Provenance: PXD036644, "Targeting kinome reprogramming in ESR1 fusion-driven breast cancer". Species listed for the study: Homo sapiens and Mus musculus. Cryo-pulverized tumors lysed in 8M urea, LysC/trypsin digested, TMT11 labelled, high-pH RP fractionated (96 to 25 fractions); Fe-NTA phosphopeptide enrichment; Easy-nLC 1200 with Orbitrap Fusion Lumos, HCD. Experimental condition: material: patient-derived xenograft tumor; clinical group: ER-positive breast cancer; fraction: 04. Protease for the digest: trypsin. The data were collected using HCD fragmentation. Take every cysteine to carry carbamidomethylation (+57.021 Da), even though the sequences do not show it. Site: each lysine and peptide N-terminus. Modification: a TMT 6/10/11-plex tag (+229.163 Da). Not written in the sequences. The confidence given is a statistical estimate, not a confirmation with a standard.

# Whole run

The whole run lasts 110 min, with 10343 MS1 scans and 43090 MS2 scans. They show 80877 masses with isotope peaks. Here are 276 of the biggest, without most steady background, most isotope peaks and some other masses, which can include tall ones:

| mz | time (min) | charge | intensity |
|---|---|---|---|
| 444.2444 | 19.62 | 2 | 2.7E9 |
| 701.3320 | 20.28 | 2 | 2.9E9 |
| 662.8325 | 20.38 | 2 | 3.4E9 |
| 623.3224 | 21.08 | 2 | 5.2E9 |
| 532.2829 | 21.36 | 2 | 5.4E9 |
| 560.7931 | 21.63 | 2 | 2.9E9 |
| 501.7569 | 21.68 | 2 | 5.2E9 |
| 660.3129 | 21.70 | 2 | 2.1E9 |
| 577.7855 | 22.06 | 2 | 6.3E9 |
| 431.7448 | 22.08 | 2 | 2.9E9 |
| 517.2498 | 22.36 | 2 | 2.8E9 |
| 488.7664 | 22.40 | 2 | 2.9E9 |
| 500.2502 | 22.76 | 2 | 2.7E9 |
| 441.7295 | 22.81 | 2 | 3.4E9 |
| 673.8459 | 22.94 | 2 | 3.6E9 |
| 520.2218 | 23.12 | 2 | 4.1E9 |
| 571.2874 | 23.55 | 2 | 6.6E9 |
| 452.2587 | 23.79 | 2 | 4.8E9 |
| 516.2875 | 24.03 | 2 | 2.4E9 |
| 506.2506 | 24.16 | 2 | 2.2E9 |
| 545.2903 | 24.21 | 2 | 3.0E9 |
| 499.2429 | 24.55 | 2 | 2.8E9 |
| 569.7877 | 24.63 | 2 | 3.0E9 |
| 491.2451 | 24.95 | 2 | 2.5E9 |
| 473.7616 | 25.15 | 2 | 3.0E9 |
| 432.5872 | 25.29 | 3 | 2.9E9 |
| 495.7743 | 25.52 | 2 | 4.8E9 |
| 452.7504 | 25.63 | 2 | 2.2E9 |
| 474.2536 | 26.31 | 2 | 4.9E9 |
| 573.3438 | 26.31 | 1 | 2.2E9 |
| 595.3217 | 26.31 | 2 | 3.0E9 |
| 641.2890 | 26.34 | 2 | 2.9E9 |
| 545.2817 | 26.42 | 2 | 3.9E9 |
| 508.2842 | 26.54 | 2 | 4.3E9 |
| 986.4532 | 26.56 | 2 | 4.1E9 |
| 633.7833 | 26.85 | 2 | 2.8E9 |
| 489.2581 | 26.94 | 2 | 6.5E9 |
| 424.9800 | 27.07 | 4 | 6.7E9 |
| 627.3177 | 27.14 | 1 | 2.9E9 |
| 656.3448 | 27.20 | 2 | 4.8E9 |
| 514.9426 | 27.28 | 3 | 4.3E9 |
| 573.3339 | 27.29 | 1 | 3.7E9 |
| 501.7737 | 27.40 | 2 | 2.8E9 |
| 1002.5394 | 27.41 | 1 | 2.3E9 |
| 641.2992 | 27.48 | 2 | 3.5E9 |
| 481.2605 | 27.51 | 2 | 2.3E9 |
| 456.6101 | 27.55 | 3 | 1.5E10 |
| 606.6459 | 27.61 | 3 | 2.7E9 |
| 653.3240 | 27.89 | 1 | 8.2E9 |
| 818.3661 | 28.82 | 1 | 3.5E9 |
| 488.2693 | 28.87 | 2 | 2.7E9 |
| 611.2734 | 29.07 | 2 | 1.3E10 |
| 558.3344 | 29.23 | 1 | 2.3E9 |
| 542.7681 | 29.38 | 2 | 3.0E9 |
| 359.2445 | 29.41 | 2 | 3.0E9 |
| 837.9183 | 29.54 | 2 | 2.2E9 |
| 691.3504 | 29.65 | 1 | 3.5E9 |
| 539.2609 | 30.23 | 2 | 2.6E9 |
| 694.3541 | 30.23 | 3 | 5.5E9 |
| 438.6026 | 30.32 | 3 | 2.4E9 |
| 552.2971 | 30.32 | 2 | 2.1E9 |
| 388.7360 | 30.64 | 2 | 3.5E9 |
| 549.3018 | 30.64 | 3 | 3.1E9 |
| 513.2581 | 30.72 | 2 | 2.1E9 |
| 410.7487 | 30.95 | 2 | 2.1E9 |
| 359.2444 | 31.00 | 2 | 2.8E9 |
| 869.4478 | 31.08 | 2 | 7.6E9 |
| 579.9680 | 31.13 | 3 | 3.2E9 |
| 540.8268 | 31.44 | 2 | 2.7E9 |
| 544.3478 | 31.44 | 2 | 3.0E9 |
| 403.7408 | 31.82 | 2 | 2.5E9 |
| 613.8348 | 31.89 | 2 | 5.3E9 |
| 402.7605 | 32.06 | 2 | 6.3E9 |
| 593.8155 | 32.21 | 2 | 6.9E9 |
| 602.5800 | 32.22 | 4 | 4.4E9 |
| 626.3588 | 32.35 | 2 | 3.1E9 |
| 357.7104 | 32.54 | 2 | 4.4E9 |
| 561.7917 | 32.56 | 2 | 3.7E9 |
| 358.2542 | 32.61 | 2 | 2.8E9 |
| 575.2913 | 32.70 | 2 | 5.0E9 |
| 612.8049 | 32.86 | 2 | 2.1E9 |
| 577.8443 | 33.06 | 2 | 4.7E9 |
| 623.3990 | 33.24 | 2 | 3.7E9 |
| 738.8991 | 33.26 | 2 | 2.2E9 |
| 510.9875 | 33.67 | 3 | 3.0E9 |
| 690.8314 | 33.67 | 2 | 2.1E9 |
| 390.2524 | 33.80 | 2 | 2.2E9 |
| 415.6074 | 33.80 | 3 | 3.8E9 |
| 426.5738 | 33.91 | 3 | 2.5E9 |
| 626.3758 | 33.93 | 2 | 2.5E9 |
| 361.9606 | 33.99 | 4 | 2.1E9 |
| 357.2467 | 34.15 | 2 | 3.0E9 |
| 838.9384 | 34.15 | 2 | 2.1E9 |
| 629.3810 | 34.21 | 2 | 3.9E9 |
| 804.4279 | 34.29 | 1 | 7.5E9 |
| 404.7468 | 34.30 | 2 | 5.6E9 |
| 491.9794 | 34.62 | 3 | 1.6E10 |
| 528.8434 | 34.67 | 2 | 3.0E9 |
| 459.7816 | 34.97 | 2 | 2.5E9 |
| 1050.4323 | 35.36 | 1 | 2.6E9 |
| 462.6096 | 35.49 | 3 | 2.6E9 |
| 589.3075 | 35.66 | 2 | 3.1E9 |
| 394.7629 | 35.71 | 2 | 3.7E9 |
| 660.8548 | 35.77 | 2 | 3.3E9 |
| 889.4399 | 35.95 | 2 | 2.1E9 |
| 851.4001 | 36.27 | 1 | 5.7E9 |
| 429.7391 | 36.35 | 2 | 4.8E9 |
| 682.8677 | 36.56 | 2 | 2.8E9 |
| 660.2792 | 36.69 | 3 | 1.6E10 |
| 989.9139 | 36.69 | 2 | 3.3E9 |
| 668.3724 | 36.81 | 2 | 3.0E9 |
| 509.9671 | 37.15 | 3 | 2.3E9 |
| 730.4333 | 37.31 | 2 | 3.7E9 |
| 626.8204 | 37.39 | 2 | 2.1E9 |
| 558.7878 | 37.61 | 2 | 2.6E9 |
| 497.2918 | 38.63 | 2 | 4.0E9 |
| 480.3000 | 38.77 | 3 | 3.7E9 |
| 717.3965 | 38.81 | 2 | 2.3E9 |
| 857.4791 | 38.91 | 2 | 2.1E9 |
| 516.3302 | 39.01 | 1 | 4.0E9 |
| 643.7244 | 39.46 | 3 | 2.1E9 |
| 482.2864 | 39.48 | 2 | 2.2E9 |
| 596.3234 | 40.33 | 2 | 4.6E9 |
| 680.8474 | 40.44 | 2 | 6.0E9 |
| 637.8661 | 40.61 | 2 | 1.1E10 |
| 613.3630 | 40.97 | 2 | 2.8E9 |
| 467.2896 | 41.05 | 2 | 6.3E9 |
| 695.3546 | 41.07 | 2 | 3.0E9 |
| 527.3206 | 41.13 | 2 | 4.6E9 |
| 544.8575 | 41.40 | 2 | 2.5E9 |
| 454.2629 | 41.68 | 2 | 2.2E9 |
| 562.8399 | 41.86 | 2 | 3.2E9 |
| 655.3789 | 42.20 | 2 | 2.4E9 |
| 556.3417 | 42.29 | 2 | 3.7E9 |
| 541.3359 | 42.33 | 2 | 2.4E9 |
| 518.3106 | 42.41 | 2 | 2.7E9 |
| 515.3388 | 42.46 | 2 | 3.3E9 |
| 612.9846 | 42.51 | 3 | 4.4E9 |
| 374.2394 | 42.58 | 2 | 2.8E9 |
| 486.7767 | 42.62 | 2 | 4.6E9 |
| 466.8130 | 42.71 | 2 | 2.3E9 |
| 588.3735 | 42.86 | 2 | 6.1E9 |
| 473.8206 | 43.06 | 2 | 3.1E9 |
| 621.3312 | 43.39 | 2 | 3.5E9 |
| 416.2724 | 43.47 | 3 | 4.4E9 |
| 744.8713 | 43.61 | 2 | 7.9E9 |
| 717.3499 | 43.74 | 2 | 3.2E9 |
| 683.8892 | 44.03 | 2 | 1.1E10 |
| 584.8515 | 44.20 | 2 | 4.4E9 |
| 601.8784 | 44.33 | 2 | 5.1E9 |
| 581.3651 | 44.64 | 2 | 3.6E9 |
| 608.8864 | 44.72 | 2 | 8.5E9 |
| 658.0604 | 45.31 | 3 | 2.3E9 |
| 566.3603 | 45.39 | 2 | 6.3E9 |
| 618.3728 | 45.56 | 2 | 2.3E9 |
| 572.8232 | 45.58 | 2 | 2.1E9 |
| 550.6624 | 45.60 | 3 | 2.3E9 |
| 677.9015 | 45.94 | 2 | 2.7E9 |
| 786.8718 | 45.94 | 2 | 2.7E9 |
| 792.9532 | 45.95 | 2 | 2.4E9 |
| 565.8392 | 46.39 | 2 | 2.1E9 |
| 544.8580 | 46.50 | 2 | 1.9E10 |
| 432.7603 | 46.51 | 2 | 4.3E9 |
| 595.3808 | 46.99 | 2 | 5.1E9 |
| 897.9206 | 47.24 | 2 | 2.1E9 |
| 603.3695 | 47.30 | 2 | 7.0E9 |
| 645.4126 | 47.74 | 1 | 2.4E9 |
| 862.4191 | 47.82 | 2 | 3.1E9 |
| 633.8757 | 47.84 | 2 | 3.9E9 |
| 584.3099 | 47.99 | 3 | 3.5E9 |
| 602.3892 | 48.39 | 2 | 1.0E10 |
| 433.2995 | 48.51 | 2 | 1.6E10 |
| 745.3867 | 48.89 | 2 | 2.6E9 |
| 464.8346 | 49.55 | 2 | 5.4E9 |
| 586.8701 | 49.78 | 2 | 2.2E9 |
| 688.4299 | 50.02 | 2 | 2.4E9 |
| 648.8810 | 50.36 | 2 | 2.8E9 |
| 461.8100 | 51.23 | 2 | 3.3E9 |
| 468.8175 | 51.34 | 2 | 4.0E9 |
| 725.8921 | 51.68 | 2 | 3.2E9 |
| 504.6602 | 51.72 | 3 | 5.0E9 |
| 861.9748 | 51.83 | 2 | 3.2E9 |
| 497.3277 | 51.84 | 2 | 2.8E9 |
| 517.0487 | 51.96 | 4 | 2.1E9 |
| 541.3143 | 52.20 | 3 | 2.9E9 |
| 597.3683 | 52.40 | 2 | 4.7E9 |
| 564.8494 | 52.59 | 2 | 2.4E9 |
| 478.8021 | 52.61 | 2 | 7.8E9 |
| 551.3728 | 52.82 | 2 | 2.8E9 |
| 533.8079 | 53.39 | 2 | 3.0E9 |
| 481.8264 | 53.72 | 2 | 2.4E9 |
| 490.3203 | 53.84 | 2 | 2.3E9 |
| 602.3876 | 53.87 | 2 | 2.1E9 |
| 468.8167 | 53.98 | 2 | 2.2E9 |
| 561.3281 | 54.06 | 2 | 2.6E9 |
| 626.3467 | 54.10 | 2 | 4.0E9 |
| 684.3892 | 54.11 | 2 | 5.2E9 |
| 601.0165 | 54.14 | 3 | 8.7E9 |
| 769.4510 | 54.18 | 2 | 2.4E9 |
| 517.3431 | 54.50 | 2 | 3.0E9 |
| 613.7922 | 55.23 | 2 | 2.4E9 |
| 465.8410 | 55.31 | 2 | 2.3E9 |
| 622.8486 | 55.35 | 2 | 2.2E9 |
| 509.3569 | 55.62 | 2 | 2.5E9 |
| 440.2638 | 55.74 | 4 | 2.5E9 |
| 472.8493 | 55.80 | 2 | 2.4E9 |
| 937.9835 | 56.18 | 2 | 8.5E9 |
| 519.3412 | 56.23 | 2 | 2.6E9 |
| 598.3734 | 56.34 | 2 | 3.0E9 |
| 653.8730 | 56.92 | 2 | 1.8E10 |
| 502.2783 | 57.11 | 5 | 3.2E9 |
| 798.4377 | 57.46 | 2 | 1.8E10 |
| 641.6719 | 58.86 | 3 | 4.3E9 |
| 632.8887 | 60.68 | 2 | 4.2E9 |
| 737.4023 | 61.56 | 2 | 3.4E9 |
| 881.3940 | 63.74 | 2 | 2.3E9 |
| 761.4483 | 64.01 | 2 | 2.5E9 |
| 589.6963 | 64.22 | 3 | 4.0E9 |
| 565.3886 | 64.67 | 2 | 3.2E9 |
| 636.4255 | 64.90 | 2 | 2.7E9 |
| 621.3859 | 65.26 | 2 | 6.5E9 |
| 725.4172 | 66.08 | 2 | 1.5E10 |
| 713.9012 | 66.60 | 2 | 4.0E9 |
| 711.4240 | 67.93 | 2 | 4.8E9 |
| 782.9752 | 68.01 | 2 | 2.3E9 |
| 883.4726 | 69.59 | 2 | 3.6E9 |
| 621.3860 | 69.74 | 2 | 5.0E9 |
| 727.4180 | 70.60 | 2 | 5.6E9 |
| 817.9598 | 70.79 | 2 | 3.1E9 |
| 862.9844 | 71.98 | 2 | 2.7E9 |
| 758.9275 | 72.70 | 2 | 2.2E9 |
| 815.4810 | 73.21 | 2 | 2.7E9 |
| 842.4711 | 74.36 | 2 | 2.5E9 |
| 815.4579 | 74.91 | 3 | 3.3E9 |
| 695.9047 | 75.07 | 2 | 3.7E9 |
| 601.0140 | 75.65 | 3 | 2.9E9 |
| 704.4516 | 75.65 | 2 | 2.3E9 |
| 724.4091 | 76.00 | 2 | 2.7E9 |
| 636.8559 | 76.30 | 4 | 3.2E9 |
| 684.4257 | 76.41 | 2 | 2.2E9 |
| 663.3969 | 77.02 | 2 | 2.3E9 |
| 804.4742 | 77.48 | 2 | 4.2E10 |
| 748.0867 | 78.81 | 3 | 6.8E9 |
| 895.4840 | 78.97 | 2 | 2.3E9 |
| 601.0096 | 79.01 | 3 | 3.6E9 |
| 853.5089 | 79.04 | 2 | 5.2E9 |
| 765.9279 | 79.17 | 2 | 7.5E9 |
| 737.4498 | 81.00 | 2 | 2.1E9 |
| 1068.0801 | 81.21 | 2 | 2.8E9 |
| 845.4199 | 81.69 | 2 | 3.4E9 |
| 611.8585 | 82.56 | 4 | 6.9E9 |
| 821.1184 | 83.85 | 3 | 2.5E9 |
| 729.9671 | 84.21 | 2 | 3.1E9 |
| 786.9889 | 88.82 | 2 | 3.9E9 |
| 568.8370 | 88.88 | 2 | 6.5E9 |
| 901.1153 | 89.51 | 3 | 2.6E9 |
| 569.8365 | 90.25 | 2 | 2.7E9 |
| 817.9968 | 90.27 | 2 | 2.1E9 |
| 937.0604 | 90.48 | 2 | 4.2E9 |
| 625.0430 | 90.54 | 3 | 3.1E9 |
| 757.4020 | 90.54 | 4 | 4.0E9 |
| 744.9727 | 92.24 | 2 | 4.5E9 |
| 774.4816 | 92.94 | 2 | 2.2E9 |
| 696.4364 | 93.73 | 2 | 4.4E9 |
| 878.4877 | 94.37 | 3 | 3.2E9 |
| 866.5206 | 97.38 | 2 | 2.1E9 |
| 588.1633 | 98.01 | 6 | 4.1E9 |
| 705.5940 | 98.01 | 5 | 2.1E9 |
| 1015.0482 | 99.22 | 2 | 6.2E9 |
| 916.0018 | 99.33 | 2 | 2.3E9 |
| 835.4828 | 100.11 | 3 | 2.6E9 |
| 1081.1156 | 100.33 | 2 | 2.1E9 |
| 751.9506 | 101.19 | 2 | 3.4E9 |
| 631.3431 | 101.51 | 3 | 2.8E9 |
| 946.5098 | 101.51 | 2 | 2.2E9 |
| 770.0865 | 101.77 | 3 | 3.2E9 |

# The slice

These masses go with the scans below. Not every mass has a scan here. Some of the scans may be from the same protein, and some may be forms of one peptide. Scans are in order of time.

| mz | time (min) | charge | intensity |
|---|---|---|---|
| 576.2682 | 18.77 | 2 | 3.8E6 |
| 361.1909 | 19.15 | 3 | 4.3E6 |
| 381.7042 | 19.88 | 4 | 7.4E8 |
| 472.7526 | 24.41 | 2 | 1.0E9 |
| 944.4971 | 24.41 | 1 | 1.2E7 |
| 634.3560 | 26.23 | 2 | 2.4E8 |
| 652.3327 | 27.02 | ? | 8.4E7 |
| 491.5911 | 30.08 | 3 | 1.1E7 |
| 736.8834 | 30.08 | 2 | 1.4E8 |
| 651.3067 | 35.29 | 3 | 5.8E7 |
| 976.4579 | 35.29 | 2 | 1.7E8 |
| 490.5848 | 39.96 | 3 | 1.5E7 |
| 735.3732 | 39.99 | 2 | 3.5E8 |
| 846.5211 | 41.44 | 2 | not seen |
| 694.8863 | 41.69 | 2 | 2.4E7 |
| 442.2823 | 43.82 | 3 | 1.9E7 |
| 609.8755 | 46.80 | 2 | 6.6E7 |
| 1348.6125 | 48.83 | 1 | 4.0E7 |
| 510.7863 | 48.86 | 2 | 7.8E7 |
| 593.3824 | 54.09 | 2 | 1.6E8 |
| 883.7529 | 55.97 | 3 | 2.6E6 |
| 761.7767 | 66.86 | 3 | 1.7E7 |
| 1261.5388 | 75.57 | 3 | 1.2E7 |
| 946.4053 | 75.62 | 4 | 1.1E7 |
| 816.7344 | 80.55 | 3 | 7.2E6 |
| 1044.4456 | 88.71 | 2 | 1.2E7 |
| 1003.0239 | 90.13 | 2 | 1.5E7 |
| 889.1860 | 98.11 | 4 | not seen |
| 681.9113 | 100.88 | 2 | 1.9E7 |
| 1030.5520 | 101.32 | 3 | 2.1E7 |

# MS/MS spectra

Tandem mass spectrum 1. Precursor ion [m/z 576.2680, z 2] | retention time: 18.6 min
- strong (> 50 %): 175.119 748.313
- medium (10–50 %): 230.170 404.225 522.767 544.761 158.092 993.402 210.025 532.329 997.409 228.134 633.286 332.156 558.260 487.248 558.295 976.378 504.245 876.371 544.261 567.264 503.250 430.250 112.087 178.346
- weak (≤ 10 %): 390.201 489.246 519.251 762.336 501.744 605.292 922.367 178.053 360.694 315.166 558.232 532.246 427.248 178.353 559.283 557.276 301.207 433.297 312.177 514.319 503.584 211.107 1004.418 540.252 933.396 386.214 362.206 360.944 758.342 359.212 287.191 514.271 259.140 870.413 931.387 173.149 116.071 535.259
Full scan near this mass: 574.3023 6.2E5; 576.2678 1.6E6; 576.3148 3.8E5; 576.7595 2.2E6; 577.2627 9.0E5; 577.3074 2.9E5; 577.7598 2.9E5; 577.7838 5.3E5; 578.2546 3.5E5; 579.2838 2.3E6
Best hit: CNEDQTR - 99%
Source protein: DNA-directed RNA polymerase II subunit RPB3 (POLR2C, P19387, Homo sapiens)
Explained peaks: [(112.087, "imm(R-NH3)"), (158.092, "y1-NH3"), (175.119, "y1"), (230.170, "cleaved tag"), (259.140, "y2-NH3"), (362.206, "a1"), (386.214, "y3-H2O"), (390.201, "b1"), (404.225, "y3"), (504.245, "b2"), (519.251, "y4"), (567.264, "p-H2O(2+)"), (605.292, "a3"), (633.286, "b3"), (748.313, "b4"), (762.336, "y6"), (876.371, "b5")]

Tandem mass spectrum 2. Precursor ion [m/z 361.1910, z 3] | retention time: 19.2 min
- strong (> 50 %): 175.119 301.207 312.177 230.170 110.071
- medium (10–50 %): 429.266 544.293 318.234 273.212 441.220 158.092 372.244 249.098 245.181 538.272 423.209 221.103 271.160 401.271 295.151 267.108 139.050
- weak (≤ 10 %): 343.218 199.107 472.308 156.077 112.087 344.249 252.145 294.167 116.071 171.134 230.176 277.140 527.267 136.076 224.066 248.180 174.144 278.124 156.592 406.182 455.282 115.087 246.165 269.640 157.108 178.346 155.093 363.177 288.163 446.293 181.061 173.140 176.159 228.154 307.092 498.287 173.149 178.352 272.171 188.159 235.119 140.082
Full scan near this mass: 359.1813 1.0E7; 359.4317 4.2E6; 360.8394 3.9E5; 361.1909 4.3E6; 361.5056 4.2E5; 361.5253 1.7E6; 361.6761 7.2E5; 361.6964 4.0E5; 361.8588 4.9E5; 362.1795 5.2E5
Best hit: AQDPEHR - 98%
Source protein: Ceramide transfer protein (Cert1, Q9EQG9, Mus musculus)
Explained peaks: [(110.071, "imm(H)"), (112.087, "imm(R-NH3)"), (156.592, "y2(2+)"), (157.108, "y1-H2O"), (158.092, "y1-NH3"), (175.119, "y1"), (230.170, "cleaved tag"), (249.098, "internal-EH-H2O"), (267.108, "internal-EH"), (269.640, "y4(2+)"), (273.212, "a1"), (294.167, "y2-H2O"), (295.151, "y2-NH3"), (301.207, "b1"), (312.177, "y2"), (401.271, "a2"), (423.209, "y3-H2O"), (429.266, "b2"), (441.220, "y3"), (527.267, "b3-NH3"), (538.272, "y4"), (544.293, "b3")]

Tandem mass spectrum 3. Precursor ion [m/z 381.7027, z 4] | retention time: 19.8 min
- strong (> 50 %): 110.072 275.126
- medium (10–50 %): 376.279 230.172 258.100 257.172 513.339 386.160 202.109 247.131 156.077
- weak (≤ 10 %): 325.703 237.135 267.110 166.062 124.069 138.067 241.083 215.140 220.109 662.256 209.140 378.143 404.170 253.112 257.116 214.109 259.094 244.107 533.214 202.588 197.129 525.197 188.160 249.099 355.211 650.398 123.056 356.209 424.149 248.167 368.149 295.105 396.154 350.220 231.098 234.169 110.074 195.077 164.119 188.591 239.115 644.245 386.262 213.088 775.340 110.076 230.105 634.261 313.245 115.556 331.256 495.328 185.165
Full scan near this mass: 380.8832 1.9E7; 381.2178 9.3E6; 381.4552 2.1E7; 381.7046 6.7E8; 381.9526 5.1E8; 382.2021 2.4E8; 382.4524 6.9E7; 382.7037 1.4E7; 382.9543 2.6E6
Best hit: no peptide assigned

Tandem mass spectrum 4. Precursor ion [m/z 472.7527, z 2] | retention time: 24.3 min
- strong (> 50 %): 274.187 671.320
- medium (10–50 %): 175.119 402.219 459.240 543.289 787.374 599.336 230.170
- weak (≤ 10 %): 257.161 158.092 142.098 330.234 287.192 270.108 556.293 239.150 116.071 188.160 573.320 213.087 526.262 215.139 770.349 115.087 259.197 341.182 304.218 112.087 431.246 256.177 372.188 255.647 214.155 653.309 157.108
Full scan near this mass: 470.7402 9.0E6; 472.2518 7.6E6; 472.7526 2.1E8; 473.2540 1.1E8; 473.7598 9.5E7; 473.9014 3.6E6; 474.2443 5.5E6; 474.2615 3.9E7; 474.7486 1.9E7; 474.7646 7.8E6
Best hit: GDGPDVR - 99%
Source protein: P antigen family member 5 (PAGE5, Q96GU1, Homo sapiens) (or a close relative)
Explained peaks: [(112.087, "imm(R-NH3)"), (157.108, "y1-H2O"), (158.092, "y1-NH3"), (175.119, "y1"), (213.087, "internal-PD"), (230.170, "cleaved tag"), (256.177, "y2-H2O"), (257.161, "y2-NH3"), (259.197, "a1"), (270.108, "internal-DGP"), (274.187, "y2"), (287.192, "b1"), (372.188, "y3-NH3"), (402.219, "b2"), (431.246, "a3"), (459.240, "b3"), (526.262, "y5-NH3"), (543.289, "y5"), (556.293, "b4"), (653.309, "b5-H2O"), (671.320, "b5")]

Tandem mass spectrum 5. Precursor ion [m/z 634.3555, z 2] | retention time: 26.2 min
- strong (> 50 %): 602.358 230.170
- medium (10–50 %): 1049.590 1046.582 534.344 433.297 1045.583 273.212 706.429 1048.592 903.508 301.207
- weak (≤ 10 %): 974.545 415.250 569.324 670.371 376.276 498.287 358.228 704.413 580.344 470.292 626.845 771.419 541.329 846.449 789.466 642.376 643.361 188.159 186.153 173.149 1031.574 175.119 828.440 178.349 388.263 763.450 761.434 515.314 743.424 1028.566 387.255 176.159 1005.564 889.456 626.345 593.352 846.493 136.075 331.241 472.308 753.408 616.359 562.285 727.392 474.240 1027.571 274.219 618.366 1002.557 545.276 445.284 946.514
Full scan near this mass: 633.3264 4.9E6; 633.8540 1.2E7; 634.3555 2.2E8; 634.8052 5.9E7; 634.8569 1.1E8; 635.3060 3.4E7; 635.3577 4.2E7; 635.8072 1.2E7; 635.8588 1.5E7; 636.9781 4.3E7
Best hit: AGGM(ox)ATTGK - 99%
Source protein: Fructose-1,6-bisphosphatase 1 (FBP1, P09467, Homo sapiens)
Explained peaks: [(230.170, "cleaved tag"), (273.212, "a1"), (301.207, "b1"), (358.228, "b2"), (376.276, "y1"), (387.255, "a3"), (415.250, "b3"), (433.297, "y2"), (498.287, "b4-CH4SO"), (534.344, "y3"), (562.285, "b4"), (569.324, "b5-CH4SO"), (602.358, "p-CH4SO(2+)"), (618.366, "y4-NH3"), (670.371, "b6-CH4SO"), (706.429, "y5"), (771.419, "b7-CH4SO"), (789.466, "y6-CH4SO"), (828.440, "b8-CH4SO"), (846.493, "y7-CH4SO"), (903.508, "y8-CH4SO")]

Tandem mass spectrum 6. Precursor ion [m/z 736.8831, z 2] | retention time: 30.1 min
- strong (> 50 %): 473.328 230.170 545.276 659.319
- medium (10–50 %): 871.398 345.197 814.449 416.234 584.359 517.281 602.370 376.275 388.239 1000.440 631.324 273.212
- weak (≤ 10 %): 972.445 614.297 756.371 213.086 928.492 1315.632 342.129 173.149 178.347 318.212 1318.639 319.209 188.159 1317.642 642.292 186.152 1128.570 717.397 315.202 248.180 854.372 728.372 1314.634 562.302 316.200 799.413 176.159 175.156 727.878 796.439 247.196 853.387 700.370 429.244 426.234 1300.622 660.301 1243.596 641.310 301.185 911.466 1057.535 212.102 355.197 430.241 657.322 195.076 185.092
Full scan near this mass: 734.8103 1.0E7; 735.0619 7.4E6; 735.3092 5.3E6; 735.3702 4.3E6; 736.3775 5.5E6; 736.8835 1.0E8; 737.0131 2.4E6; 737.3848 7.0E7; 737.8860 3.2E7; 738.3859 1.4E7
Best hit: DAENPDEPK - 99%
Source protein: Rab3 GTPase-activating protein non-catalytic subunit (RAB3GAP2, Q9H2M9, Homo sapiens)
Explained peaks: [(185.092, "internal-PD-CO"), (212.102, "internal-NP"), (213.086, "internal-PD"), (230.170, "cleaved tag"), (342.129, "internal-PDE"), (345.197, "b1"), (376.275, "y1"), (388.239, "a2"), (416.234, "b2"), (473.328, "y2"), (517.281, "a3"), (545.276, "b3"), (584.359, "y3-H2O"), (602.370, "y3"), (631.324, "a4"), (641.310, "b4-H2O"), (642.292, "b4-NH3"), (659.319, "b4"), (700.370, "y4-NH3"), (717.397, "y4"), (727.878, "p-H2O(2+)"), (728.372, "p-NH3(2+)"), (756.371, "b5"), (796.439, "y5-H2O"), (814.449, "y5"), (853.387, "b6-H2O"), (854.372, "b6-NH3"), (871.398, "b6"), (911.466, "y6-NH3"), (928.492, "y6"), (972.445, "a7"), (1000.440, "b7"), (1057.535, "y7"), (1128.570, "y8")]

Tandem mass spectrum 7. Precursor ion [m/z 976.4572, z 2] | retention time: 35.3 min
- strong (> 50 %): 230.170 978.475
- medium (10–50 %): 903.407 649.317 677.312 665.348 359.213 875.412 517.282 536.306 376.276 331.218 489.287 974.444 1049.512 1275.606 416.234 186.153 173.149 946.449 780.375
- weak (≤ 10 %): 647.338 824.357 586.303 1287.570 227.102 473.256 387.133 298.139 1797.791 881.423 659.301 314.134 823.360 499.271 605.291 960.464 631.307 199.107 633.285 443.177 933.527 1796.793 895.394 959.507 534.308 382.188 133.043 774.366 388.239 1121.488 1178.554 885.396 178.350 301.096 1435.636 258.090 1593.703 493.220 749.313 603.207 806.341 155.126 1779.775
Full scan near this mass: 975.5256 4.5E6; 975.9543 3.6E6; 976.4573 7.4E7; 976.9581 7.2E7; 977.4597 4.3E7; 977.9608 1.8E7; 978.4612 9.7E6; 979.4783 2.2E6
Best hit: EGTCPEAPTDECK - 99%
Source protein: Serotransferrin (TF, P02787, Homo sapiens)
Explained peaks: [(133.043, "imm(C(cam))"), (199.107, "internal-PT"), (227.102, "internal-PE"), (230.170, "cleaved tag"), (258.090, "internal-CP"), (298.139, "internal-PEA"), (314.134, "internal-PTD"), (331.218, "a1"), (359.213, "b1"), (376.276, "y1"), (387.133, "internal-CPE"), (388.239, "a2"), (416.234, "b2"), (443.177, "internal-PTDE"), (489.287, "a3"), (499.271, "b3-H2O"), (517.282, "b3"), (536.306, "y2"), (603.207, "internal-PTDEC"), (647.338, "y3-H2O"), (649.317, "a4"), (659.301, "b4-H2O"), (665.348, "y3"), (677.312, "b4"), (774.366, "b5"), (780.375, "y4"), (875.412, "a6"), (881.423, "y5"), (885.396, "b6-H2O"), (903.407, "b6"), (946.449, "a7"), (960.464, "y6-H2O"), (974.444, "b7"), (978.475, "y6"), (1049.512, "y7"), (1178.554, "y8"), (1275.606, "y9"), (1287.570, "b10"), (1435.636, "y10"), (1593.703, "y12")]

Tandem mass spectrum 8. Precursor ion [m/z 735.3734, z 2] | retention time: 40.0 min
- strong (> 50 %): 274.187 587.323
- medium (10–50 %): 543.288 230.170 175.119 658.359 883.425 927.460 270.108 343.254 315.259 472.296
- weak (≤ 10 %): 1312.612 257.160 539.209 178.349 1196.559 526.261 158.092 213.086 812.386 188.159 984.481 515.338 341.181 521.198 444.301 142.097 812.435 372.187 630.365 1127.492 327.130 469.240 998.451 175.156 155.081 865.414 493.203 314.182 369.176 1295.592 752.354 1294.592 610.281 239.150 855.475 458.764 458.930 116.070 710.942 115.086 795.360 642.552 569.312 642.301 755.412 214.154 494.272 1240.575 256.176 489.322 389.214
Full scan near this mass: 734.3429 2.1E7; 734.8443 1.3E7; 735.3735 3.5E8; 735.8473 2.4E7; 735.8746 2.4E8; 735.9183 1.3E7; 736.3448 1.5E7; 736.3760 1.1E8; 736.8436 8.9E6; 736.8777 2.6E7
Relative to scan 4, this peptide measures about 525.24 Da heavier. The peaks in common include that scan's y1, y2 and y5. Shifted by that mass: scan 4's b1 to 812.435 (b6 here), b2 to 927.460 (b7 here), b3 to 984.481 (b8 here), b5 to 1196.559 (b10 here).
Best hit: IEDAPGDGPDVR - 99%
Source protein: P antigen family member 5 (PAGE5, Q96GU1, Homo sapiens)
Explained peaks: [(155.081, "internal-PG"), (158.092, "y1-NH3"), (175.119, "y1"), (213.086, "internal-PD"), (230.170, "cleaved tag"), (256.176, "y2-H2O"), (257.160, "y2-NH3"), (270.108, "internal-PGD"), (274.187, "y2"), (315.259, "a1"), (327.130, "internal-PGDG"), (343.254, "b1"), (369.176, "internal-GPDV"), (372.187, "y3-NH3"), (389.214, "y3"), (444.301, "a2"), (469.240, "y4-NH3"), (472.296, "b2"), (526.261, "y5-NH3"), (539.209, "internal-PGDGPD"), (543.288, "y5"), (569.312, "b3-H2O"), (587.323, "b3"), (630.365, "a4"), (658.359, "b4"), (755.412, "b5"), (795.360, "y8-NH3"), (812.386, "y8"), (812.435, "b6"), (865.414, "y9-H2O"), (883.425, "y9"), (927.460, "b7"), (984.481, "b8"), (998.451, "y10"), (1127.492, "y11"), (1196.559, "b10")]

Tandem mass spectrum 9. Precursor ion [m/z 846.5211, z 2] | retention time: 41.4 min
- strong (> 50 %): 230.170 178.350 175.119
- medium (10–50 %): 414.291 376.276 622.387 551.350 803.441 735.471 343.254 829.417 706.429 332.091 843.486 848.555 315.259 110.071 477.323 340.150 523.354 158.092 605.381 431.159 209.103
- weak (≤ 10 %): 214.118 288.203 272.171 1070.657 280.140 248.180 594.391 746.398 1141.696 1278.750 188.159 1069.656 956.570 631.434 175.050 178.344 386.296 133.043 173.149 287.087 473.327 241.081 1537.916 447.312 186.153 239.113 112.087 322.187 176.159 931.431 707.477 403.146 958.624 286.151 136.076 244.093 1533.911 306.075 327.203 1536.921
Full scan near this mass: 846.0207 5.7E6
Best hit: LAHALLHTQTK as its M+1 isotope - 99%
Source protein: Rab3 GTPase-activating protein non-catalytic subunit (RAB3GAP2, Q9H2M9, Homo sapiens)
Explained peaks: [(110.071, "imm(H)"), (230.170, "cleaved tag"), (280.140, "internal-AHA"), (315.259, "a1"), (322.187, "internal-HAL"), (343.254, "b1"), (376.276, "y1"), (386.296, "a2"), (414.291, "b2"), (477.323, "y2"), (523.354, "a3"), (551.350, "b3"), (594.391, "a4"), (605.381, "y3"), (622.387, "b4"), (706.429, "y4"), (707.477, "a5"), (735.471, "b5"), (843.486, "y5"), (848.555, "b6"), (956.570, "y6"), (1069.656, "y7"), (1070.657, "y7 M+1")]

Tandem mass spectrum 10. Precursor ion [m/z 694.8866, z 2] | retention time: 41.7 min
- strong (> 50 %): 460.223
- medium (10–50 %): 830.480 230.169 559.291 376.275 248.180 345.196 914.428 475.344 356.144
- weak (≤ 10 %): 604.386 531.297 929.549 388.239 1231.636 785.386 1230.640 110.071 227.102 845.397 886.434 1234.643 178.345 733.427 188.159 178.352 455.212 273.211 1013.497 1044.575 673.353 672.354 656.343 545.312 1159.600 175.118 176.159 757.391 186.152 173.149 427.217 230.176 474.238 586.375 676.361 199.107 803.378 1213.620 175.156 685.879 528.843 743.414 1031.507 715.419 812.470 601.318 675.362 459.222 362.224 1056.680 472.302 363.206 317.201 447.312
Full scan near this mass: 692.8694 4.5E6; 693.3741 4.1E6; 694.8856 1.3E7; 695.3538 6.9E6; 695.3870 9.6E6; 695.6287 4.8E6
Best hit: DDVPEEVK - 99%
Source protein: Mitochondrial tRNA methylthiotransferase CDK5RAP1 (CDK5RAP1, Q96SZ6, Homo sapiens)
Explained peaks: [(199.107, "internal-PE-CO"), (227.102, "internal-PE"), (230.169, "cleaved tag"), (317.201, "a1"), (345.196, "b1"), (356.144, "internal-PEE"), (376.275, "y1"), (455.212, "internal-VPEE"), (460.223, "b2"), (475.344, "y2"), (531.297, "a3"), (559.291, "b3"), (586.375, "y3-H2O"), (604.386, "y3"), (656.343, "b4"), (685.879, "p-H2O(2+)"), (715.419, "y4-H2O"), (733.427, "y4"), (757.391, "a5"), (785.386, "b5"), (812.470, "y5-H2O"), (830.480, "y5"), (886.434, "a6"), (914.428, "b6"), (929.549, "y6"), (1013.497, "b7"), (1044.575, "y7")]

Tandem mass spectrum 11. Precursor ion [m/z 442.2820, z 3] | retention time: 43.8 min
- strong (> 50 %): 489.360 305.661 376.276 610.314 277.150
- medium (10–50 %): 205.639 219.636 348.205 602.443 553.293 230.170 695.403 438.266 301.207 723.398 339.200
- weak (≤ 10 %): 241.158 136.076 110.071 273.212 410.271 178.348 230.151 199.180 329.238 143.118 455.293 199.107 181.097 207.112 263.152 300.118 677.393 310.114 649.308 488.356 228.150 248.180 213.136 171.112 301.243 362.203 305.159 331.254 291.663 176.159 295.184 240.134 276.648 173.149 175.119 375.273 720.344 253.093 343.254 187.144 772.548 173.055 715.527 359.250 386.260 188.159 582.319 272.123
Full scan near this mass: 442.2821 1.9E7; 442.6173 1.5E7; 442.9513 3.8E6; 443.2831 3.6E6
Best hit: AHDGIILK - 99%
Source protein: Intraflagellar transport protein 80 homolog (IFT80, Q9P2H3, Homo sapiens)
Explained peaks: [(110.071, "imm(H)"), (143.118, "internal-GI-CO"), (171.112, "internal-GI"), (173.055, "internal-DG"), (219.636, "b2(2+)"), (230.170, "cleaved tag"), (253.093, "internal-HD"), (273.212, "a1"), (277.150, "b3(2+)"), (301.207, "b1"), (305.661, "b4(2+)"), (310.114, "internal-HDG"), (359.250, "y1-NH3"), (362.203, "b5(2+)"), (376.276, "y1"), (410.271, "a2"), (438.266, "b2"), (489.360, "y2"), (553.293, "b3"), (582.319, "a4"), (602.443, "y3"), (610.314, "b4"), (695.403, "a5"), (715.527, "y4"), (723.398, "b5"), (772.548, "y5")]

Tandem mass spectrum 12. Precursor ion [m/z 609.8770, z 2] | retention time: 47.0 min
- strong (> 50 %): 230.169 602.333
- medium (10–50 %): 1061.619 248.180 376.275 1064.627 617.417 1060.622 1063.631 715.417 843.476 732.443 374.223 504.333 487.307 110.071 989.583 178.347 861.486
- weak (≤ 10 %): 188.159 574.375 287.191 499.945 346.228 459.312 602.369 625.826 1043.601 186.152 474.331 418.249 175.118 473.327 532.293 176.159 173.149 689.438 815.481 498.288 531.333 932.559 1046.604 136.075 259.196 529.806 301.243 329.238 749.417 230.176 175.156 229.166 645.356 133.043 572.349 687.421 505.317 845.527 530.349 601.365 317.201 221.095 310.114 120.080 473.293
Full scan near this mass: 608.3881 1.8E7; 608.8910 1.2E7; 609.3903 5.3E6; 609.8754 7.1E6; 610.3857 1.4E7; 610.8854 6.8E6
Best hit: GSLDLQK - 90%; GSIDLQK - 10%
These differ only by I and L, which have the same mass.
Source protein: Histone-lysine N-methyltransferase NSD3 (NSD3, Q9BZ95, Homo sapiens) (or a close relative)
Explained peaks for the first candidate: [(230.169, "cleaved tag"), (259.196, "a1"), (287.191, "b1"), (346.228, "a2"), (374.223, "b2"), (376.275, "y1"), (459.312, "a3"), (487.307, "b3"), (504.333, "y2"), (601.365, "p-NH3(2+)"), (602.333, "b4"), (617.417, "y3"), (687.421, "a5"), (715.417, "b5"), (732.443, "y4"), (815.481, "a6"), (843.476, "b6"), (845.527, "y5"), (932.559, "y6")]

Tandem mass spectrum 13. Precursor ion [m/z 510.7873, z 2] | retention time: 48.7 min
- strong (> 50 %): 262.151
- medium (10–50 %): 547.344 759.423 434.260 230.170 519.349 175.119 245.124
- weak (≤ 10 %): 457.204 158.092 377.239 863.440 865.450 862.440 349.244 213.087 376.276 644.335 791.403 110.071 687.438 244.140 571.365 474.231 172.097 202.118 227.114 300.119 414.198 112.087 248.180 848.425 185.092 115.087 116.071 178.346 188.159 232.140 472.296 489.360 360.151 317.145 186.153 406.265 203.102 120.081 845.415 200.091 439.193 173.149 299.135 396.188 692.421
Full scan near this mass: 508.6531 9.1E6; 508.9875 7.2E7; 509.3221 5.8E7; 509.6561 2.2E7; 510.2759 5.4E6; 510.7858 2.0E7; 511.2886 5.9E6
Best hit: FGLPDSR - 99%
Source protein: Rab3 GTPase-activating protein non-catalytic subunit (RAB3GAP2, Q9H2M9, Homo sapiens)
Explained peaks: [(112.087, "imm(R-NH3)"), (120.081, "imm(F)"), (158.092, "y1-NH3"), (175.119, "y1"), (185.092, "internal-PD-CO"), (213.087, "internal-PD"), (230.170, "cleaved tag"), (244.140, "y2-H2O"), (245.124, "y2-NH3"), (262.151, "y2"), (300.119, "internal-PDS"), (349.244, "a1"), (360.151, "y3-NH3"), (377.239, "b1"), (406.265, "a2"), (434.260, "b2"), (457.204, "y4-NH3"), (474.231, "y4"), (519.349, "a3"), (547.344, "b3"), (644.335, "y6"), (759.423, "b5")]

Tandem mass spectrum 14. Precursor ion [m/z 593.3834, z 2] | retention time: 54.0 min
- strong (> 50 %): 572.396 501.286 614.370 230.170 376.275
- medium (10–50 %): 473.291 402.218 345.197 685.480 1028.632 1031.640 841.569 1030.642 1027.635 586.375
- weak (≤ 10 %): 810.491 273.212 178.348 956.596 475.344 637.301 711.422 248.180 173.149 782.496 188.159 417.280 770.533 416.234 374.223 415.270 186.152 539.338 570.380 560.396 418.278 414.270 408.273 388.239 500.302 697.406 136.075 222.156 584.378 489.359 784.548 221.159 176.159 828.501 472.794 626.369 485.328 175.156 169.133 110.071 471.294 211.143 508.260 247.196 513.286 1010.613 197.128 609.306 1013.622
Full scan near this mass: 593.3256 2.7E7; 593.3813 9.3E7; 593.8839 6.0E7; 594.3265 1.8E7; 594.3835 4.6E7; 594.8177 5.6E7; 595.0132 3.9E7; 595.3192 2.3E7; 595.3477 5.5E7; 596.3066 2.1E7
Best hit: DGVLPVK - 99%
Source protein: Rab3 GTPase-activating protein non-catalytic subunit (RAB3GAP2, Q9H2M9, Homo sapiens)
Explained peaks: [(169.133, "internal-PV-CO"), (197.128, "internal-PV"), (211.143, "internal-LP"), (230.170, "cleaved tag"), (345.197, "b1"), (374.223, "a2"), (376.275, "y1"), (402.218, "b2"), (473.291, "a3"), (475.344, "y2"), (501.286, "b3"), (572.396, "y3"), (584.378, "p-H2O(2+)"), (586.375, "a4"), (614.370, "b4"), (685.480, "y4"), (711.422, "b5"), (782.496, "a6"), (784.548, "y5"), (810.491, "b6"), (841.569, "y6")]

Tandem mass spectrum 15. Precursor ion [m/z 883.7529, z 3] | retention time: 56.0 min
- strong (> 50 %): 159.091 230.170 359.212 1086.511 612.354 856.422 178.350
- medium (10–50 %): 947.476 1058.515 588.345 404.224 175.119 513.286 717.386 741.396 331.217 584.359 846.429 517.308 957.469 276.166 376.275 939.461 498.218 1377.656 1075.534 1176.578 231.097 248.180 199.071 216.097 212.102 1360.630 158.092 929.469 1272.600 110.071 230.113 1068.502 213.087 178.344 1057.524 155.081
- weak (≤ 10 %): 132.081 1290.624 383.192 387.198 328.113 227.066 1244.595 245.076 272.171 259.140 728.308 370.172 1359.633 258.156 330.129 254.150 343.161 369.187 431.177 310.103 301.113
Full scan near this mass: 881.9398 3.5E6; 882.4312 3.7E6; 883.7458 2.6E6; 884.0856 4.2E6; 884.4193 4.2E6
Best hit: EPGVEDTEWSNTQTEEAIQTR - 99%
Source protein: Serine/threonine-protein kinase VRK1 (VRK1, Q99986, Homo sapiens)
Explained peaks: [(155.081, "internal-PG"), (158.092, "y1-NH3"), (159.091, "imm(W)"), (175.119, "y1"), (212.102, "internal-TQ-H2O"), (213.087, "internal-TE-H2O"), (216.097, "internal-NT"), (227.066, "internal-ED-H2O"), (230.113, "internal-TQ"), (230.170, "cleaved tag"), (231.097, "internal-TE"), (245.076, "internal-ED"), (254.150, "internal-PGV"), (258.156, "y2-H2O"), (259.140, "y2-NH3"), (276.166, "y2"), (330.129, "internal-EEA"), (331.217, "a1"), (359.212, "b1"), (383.192, "internal-PGVE"), (387.198, "y3-NH3"), (404.224, "y3"), (431.177, "internal-TEEA"), (498.218, "internal-PGVED"), (513.286, "b3"), (517.308, "y4"), (584.359, "a4"), (588.345, "y5"), (612.354, "b4"), (717.386, "y6"), (741.396, "b5"), (846.429, "y7"), (856.422, "b6"), (929.469, "y8-H2O"), (939.461, "b7-H2O"), (947.476, "y8"), (957.469, "b7"), (1057.524, "y9-H2O"), (1058.515, "y9-NH3"), (1068.502, "b8-H2O"), (1075.534, "y9"), (1086.511, "b8"), (1176.578, "y10"), (1244.595, "a9"), (1272.600, "b9"), (1290.624, "y11"), (1359.633, "b10"), (1360.630, "y12-NH3"), (1377.656, "y12")]

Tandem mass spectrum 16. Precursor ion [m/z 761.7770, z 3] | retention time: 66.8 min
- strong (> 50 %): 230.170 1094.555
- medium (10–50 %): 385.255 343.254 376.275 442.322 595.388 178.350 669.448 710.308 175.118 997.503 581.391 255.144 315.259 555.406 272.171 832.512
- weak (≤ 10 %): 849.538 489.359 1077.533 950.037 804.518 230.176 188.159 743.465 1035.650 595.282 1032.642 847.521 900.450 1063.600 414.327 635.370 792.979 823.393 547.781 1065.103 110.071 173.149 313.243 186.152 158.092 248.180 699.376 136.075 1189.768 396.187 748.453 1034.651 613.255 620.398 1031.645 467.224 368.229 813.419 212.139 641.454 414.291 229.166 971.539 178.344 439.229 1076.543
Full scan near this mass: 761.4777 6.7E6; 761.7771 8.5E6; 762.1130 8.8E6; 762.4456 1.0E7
Best hit: LVLNYKPPSNAQDLPR - 99%
Source protein: Ubiquitin carboxyl-terminal hydrolase 25 (USP25, Q9UHP3, Homo sapiens)
Explained peaks: [(136.075, "imm(Y)"), (158.092, "y1-NH3"), (175.118, "y1"), (230.170, "cleaved tag"), (255.144, "y2-NH3"), (272.171, "y2"), (315.259, "a1"), (343.254, "b1"), (368.229, "y3-NH3"), (385.255, "y3"), (396.187, "internal-PPSN"), (414.327, "a2"), (442.322, "b2"), (467.224, "internal-PPSNA"), (547.781, "y10(2+)"), (555.406, "b3"), (595.282, "internal-PPSNAQ"), (595.388, "b6(2+)"), (613.255, "internal-PSNAQD"), (635.370, "internal-NYK"), (641.454, "a4"), (669.448, "b4"), (699.376, "y6"), (748.453, "internal-LNYK"), (792.979, "b10(2+)"), (804.518, "a5"), (813.419, "y7"), (832.512, "b5"), (900.450, "y8"), (950.037, "b13(2+)"), (997.503, "y9"), (1076.543, "y10-H2O"), (1077.533, "y10-NH3"), (1094.555, "y10"), (1189.768, "b6")]

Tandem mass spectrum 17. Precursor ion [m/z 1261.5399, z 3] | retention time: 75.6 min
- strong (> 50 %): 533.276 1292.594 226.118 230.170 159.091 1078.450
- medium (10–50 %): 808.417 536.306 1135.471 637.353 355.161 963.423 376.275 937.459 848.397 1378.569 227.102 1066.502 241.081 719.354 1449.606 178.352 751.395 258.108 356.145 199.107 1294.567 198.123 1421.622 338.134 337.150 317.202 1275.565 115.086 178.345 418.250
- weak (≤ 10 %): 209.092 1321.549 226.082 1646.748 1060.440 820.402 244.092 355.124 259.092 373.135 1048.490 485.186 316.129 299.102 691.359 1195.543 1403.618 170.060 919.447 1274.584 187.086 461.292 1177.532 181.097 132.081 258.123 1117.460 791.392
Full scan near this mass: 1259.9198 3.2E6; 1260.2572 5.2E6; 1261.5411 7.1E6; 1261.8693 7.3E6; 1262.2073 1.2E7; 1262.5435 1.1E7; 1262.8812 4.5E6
Best hit: STDWEDDGWGAWEENEPQEPEEEGNTCK - 99%
Source protein: Rab3 GTPase-activating protein non-catalytic subunit (RAB3GAP2, Q9H2M9, Homo sapiens)
Explained peaks: [(159.091, "imm(W)"), (198.123, "internal-PQ-CO"), (199.107, "internal-EP-CO"), (209.092, "internal-EP-H2O"), (226.082, "internal-EN-H2O"), (226.118, "internal-PQ"), (227.102, "internal-EP"), (230.170, "cleaved tag"), (241.081, "internal-EE-H2O"), (244.092, "internal-EN"), (258.108, "internal-QE"), (258.123, "internal-AW"), (259.092, "internal-EE"), (316.129, "internal-WE"), (317.202, "b1"), (337.150, "internal-EPQ-H2O"), (338.134, "internal-EPE-H2O"), (355.124, "internal-EEN-H2O"), (355.161, "internal-EPQ"), (356.145, "internal-EPE"), (373.135, "internal-EEN"), (376.275, "y1"), (418.250, "b2"), (485.186, "internal-EPEE"), (533.276, "b3"), (536.306, "y2"), (637.353, "y3"), (691.359, "a4"), (719.354, "b4"), (751.395, "y4"), (791.392, "y5-NH3"), (808.417, "y5"), (820.402, "a5"), (848.397, "b5"), (919.447, "y6-H2O"), (937.459, "y6"), (963.423, "b6"), (1048.490, "y7-H2O"), (1060.440, "b7-H2O"), (1066.502, "y7"), (1078.450, "b7"), (1117.460, "b8-H2O"), (1135.471, "b8"), (1177.532, "y8-H2O"), (1195.543, "y8"), (1274.584, "y9-H2O"), (1275.565, "y9-NH3"), (1292.594, "y9"), (1321.549, "b9"), (1378.569, "b10"), (1403.618, "y10-H2O"), (1421.622, "a11"), (1449.606, "b11"), (1646.748, "y12")]

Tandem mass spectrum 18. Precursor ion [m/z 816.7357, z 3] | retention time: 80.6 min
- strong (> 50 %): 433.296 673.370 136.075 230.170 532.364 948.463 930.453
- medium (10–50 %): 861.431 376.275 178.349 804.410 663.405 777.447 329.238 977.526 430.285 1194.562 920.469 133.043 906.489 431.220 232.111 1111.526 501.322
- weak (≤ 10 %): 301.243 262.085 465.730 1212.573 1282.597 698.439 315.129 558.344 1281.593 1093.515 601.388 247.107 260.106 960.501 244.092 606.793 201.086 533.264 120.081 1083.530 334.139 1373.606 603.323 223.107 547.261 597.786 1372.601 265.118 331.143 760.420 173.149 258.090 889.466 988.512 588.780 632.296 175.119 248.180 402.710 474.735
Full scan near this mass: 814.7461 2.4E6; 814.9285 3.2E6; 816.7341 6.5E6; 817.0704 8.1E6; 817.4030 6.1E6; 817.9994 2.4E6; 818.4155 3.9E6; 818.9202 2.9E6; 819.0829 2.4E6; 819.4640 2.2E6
Best hit: VTAGDMGSYTCVAENMVGK - 99%
Source protein: Roundabout homolog 1 (ROBO1, Q9Y6N7, Homo sapiens)
Explained peaks: [(133.043, "imm(C(cam))"), (136.075, "imm(Y)"), (201.086, "internal-AE"), (230.170, "cleaved tag"), (232.111, "internal-CV-CO"), (244.092, "internal-EN"), (247.107, "internal-YT-H2O"), (260.106, "internal-CV"), (262.085, "internal-TC"), (265.118, "internal-YT"), (301.243, "a1"), (315.129, "internal-AEN"), (329.238, "b1"), (331.143, "internal-CVA"), (376.275, "y1"), (430.285, "b2"), (433.296, "y2"), (501.322, "b3"), (532.364, "y3"), (558.344, "b4"), (663.405, "y4"), (673.370, "b5"), (760.420, "y5-NH3"), (777.447, "y5"), (804.410, "b6"), (861.431, "b7"), (889.466, "y6-NH3"), (906.489, "y6"), (920.469, "a8"), (930.453, "b8-H2O"), (948.463, "b8"), (960.501, "y7-NH3"), (977.526, "y7"), (1083.530, "a9"), (1093.515, "b9-H2O"), (1111.526, "b9"), (1194.562, "b10-H2O"), (1212.573, "b10"), (1372.601, "b11"), (1373.606, "b11 M+1")]

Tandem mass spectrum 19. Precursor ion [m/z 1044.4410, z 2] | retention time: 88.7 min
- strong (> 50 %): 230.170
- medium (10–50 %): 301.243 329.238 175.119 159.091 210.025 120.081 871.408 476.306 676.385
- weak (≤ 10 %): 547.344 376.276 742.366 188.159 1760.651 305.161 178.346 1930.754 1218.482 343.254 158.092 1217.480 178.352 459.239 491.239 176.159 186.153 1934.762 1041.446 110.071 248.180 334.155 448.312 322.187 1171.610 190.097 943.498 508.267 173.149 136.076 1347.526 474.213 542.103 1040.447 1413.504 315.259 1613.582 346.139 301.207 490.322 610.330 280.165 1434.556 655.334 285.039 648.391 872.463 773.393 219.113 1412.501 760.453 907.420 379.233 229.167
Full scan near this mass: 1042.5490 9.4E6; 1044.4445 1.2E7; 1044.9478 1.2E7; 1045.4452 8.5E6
Best hit: not identified

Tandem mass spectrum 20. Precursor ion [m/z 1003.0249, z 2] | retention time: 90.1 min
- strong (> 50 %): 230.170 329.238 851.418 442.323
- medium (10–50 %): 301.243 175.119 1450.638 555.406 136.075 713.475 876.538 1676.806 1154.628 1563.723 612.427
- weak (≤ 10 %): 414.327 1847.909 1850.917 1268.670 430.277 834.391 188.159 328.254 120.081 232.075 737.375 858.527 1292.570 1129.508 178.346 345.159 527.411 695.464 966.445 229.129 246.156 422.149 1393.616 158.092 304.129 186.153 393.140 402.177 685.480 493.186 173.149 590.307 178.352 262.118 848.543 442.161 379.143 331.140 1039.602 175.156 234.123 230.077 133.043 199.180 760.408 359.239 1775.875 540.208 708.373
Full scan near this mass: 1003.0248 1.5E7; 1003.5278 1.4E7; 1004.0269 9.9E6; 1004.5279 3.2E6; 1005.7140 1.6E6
Best hit: VLIGTYYDNFCAIAR - 99%
Source protein: Histone-lysine N-methyltransferase EZH2 (EZH2, Q15910, Homo sapiens)
Explained peaks: [(120.081, "imm(F)"), (133.043, "imm(C(cam))"), (136.075, "imm(Y)"), (158.092, "y1-NH3"), (175.119, "y1"), (229.129, "y2-NH3"), (230.077, "internal-DN"), (230.170, "cleaved tag"), (232.075, "internal-CA"), (234.123, "internal-NF-CO"), (246.156, "y2"), (262.118, "internal-NF"), (301.243, "a1"), (329.238, "b1"), (345.159, "internal-CAI"), (359.239, "y3"), (379.143, "internal-FCA"), (393.140, "internal-YDN"), (414.327, "a2"), (422.149, "internal-NFC"), (430.277, "y4"), (442.161, "internal-YYD"), (442.323, "b2"), (493.186, "internal-NFCA"), (527.411, "a3"), (540.208, "internal-YDNF"), (555.406, "b3"), (590.307, "y5"), (612.427, "b4"), (685.480, "a5"), (695.464, "b5-H2O"), (713.475, "b5"), (737.375, "y6"), (834.391, "y7-NH3"), (848.543, "a6"), (851.418, "y7"), (858.527, "b6-H2O"), (876.538, "b6"), (966.445, "y8"), (1039.602, "b7"), (1129.508, "y9"), (1154.628, "b8"), (1268.670, "b9"), (1292.570, "y10"), (1393.616, "y11"), (1450.638, "y12"), (1563.723, "y13"), (1676.806, "y14")]

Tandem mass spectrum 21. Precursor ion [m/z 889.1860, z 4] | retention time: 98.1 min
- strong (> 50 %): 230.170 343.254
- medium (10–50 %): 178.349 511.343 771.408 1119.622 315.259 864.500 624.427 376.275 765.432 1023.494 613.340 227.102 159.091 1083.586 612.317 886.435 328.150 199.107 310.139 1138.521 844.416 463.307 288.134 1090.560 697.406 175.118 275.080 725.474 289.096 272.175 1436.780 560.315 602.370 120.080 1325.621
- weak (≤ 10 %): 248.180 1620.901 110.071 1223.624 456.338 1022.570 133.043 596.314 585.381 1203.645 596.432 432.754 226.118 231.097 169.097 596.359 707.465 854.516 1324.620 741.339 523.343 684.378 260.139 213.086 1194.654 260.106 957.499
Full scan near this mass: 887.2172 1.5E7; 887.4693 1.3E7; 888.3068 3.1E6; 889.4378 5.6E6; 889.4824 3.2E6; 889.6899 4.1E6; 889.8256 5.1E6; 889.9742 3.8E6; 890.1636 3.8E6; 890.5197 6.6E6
Best hit: IPALTENDPETWIVCNFSVDHDSAPLNNR - 99%
Source protein: Ceramide transfer protein (Cert1, Q9EQG9, Mus musculus)
Explained peaks: [(110.071, "imm(H)"), (120.080, "imm(F)"), (133.043, "imm(C(cam))"), (159.091, "imm(W)"), (169.097, "internal-PA"), (175.118, "y1"), (199.107, "internal-PE-CO"), (213.086, "internal-DP"), (227.102, "internal-PE"), (230.170, "cleaved tag"), (231.097, "internal-TE"), (260.106, "internal-VC"), (260.139, "internal-TW-CO"), (275.080, "internal-CN"), (288.134, "internal-TW"), (310.139, "internal-PET-H2O"), (315.259, "a1"), (328.150, "internal-PET"), (343.254, "b1"), (511.343, "b3"), (596.314, "y5-NH3"), (596.432, "a4"), (613.340, "y5"), (624.427, "b4"), (684.378, "y6"), (707.465, "b5-H2O"), (725.474, "b5"), (771.408, "y7"), (854.516, "b6"), (886.435, "y8"), (1023.494, "y9"), (1083.586, "b8"), (1138.521, "y10"), (1324.620, "y12"), (1325.621, "y12 M+1")]

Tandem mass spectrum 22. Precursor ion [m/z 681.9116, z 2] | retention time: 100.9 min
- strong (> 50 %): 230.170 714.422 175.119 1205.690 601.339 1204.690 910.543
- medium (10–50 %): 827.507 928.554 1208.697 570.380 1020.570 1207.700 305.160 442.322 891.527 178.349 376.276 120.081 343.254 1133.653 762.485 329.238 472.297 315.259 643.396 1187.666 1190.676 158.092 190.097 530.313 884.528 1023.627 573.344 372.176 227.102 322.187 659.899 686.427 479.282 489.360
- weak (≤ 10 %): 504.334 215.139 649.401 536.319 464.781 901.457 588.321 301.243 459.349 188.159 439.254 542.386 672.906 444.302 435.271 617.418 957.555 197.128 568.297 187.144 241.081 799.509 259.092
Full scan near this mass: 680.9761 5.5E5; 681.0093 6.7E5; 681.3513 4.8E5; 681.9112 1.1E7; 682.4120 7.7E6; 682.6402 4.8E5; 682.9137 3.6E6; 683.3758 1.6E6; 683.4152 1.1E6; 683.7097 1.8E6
Best hit: LEELITIFR - 99%
Source protein: Mitochondrial tRNA methylthiotransferase CDK5RAP1 (CDK5RAP1, Q96SZ6, Homo sapiens)
Explained peaks: [(120.081, "imm(F)"), (158.092, "y1-NH3"), (175.119, "y1"), (187.144, "internal-IT-CO"), (197.128, "internal-IT-H2O"), (215.139, "internal-IT"), (230.170, "cleaved tag"), (241.081, "internal-EE-H2O"), (259.092, "internal-EE"), (305.160, "y2-NH3"), (315.259, "a1"), (322.187, "y2"), (343.254, "b1"), (372.176, "internal-EEL"), (435.271, "y3"), (444.302, "a2"), (472.297, "b2"), (536.319, "y4"), (573.344, "a3"), (601.339, "b3"), (649.401, "y5"), (672.906, "p-H2O(2+)"), (686.427, "a4"), (714.422, "b4"), (762.485, "y6"), (799.509, "a5"), (827.507, "b5"), (891.527, "y7"), (910.543, "b6-H2O"), (928.554, "b6"), (1020.570, "y8"), (1023.627, "b7-H2O")]

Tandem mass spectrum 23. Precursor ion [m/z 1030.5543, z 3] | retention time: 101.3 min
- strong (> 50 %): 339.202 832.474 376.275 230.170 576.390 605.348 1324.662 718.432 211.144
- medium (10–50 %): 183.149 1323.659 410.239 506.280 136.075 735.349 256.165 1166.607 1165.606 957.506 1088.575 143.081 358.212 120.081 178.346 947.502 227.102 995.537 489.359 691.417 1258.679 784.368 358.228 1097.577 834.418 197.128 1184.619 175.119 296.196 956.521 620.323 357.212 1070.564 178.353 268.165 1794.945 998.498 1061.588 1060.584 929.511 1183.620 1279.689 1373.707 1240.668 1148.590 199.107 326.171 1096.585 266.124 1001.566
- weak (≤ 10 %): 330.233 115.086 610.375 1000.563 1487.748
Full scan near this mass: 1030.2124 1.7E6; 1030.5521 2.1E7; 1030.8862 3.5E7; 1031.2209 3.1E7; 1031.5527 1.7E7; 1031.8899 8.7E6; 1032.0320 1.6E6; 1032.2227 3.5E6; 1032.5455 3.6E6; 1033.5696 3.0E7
Best hit: FEVLNYTSIPIFLPEVTIGAHQTDR - 99%
Source protein: NADH dehydrogenase [ubiquinone] 1 alpha subcomplex subunit 10, mitochondrial (NDUFA10, O95299, Homo sapiens)
Explained peaks: [(120.081, "imm(F)"), (136.075, "imm(Y)"), (175.119, "y1"), (230.170, "cleaved tag"), (266.124, "internal-GAH"), (326.171, "internal-PEV"), (358.212, "internal-PIF"), (506.280, "b2"), (605.348, "b3"), (718.432, "b4"), (784.368, "y7"), (832.474, "b5"), (995.537, "b6"), (998.498, "y9"), (1096.585, "b7"), (1097.577, "y10"), (1165.606, "b8-H2O"), (1166.607, "b8-H2O M+1"), (1183.620, "b8"), (1184.619, "b8 M+1"), (1323.659, "y12"), (1324.662, "y12 M+1")]

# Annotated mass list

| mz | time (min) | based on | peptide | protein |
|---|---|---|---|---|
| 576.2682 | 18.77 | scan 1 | CNEDQTR | POLR2C |
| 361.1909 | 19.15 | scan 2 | AQDPEHR | Cert1 |
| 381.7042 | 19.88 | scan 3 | unknown | - |
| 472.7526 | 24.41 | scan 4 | GDGPDVR | PAGE5 (or a close relative) |
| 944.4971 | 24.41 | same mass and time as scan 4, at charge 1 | GDGPDVR | PAGE5 (or a close relative) |
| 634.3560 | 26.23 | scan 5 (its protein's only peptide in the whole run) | AGGM(ox)ATTGK | FBP1 (rests on one peptide) |
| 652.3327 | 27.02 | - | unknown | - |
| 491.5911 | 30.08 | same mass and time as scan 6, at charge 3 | DAENPDEPK | RAB3GAP2 |
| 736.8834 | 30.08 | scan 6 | DAENPDEPK | RAB3GAP2 |
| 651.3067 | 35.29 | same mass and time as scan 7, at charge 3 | EGTCPEAPTDECK | TF |
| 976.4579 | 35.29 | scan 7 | EGTCPEAPTDECK | TF |
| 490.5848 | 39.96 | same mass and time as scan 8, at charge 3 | IEDAPGDGPDVR | PAGE5 |
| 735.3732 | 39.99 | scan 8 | IEDAPGDGPDVR | PAGE5 |
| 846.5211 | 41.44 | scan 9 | LAHALLHTQTK as its M+1 isotope | RAB3GAP2 |
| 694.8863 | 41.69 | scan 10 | DDVPEEVK | CDK5RAP1 |
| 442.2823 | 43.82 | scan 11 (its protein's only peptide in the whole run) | AHDGIILK | IFT80 (rests on one peptide) |
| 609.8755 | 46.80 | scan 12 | GSLDLQK | NSD3 (or a close relative) |
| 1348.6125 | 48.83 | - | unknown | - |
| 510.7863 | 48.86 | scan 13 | FGLPDSR | RAB3GAP2 |
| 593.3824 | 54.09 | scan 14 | DGVLPVK | RAB3GAP2 |
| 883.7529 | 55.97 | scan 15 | EPGVEDTEWSNTQTEEAIQTR | VRK1 |
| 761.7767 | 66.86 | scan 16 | LVLNYKPPSNAQDLPR | USP25 |
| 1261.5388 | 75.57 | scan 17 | STDWEDDGWGAWEENEPQEPEEEGNTCK | RAB3GAP2 |
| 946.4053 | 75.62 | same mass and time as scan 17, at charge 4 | STDWEDDGWGAWEENEPQEPEEEGNTCK | RAB3GAP2 |
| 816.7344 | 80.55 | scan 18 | VTAGDMGSYTCVAENMVGK | ROBO1 |
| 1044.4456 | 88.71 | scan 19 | unknown | - |
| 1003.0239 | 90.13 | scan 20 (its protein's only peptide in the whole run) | VLIGTYYDNFCAIAR | EZH2 (rests on one peptide) |
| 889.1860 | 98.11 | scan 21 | IPALTENDPETWIVCNFSVDHDSAPLNNR | Cert1 |
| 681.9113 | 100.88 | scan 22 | LEELITIFR | CDK5RAP1 |
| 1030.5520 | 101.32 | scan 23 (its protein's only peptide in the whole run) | FEVLNYTSIPIFLPEVTIGAHQTDR | NDUFA10 (rests on one peptide) |

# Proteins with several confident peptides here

- Scans 2 and 21: 2 peptides of Ceramide transfer protein (Cert1, Q9EQG9, Mus musculus). These scans cover residues 99-105 and 515-543 of its 624 residues.
- Scans 4 and 8: 2 peptides of P antigen family member 5 (PAGE5, Q96GU1, Homo sapiens). These scans cover residues 99-110 of its 130 residues. 1 of the peptides could also come from a close relative.
- Scans 6, 9, 13, 14 and 17: 5 peptides of Rab3 GTPase-activating protein non-catalytic subunit (RAB3GAP2, Q9H2M9, Homo sapiens). These scans cover residues 41-68, 378-384, 705-711, 964-972 and 1312-1322 of its 1393 residues.
- Scans 10 and 22: 2 peptides of Mitochondrial tRNA methylthiotransferase CDK5RAP1 (CDK5RAP1, Q96SZ6, Homo sapiens). These scans cover residues 488-495 and 499-507 of its 601 residues.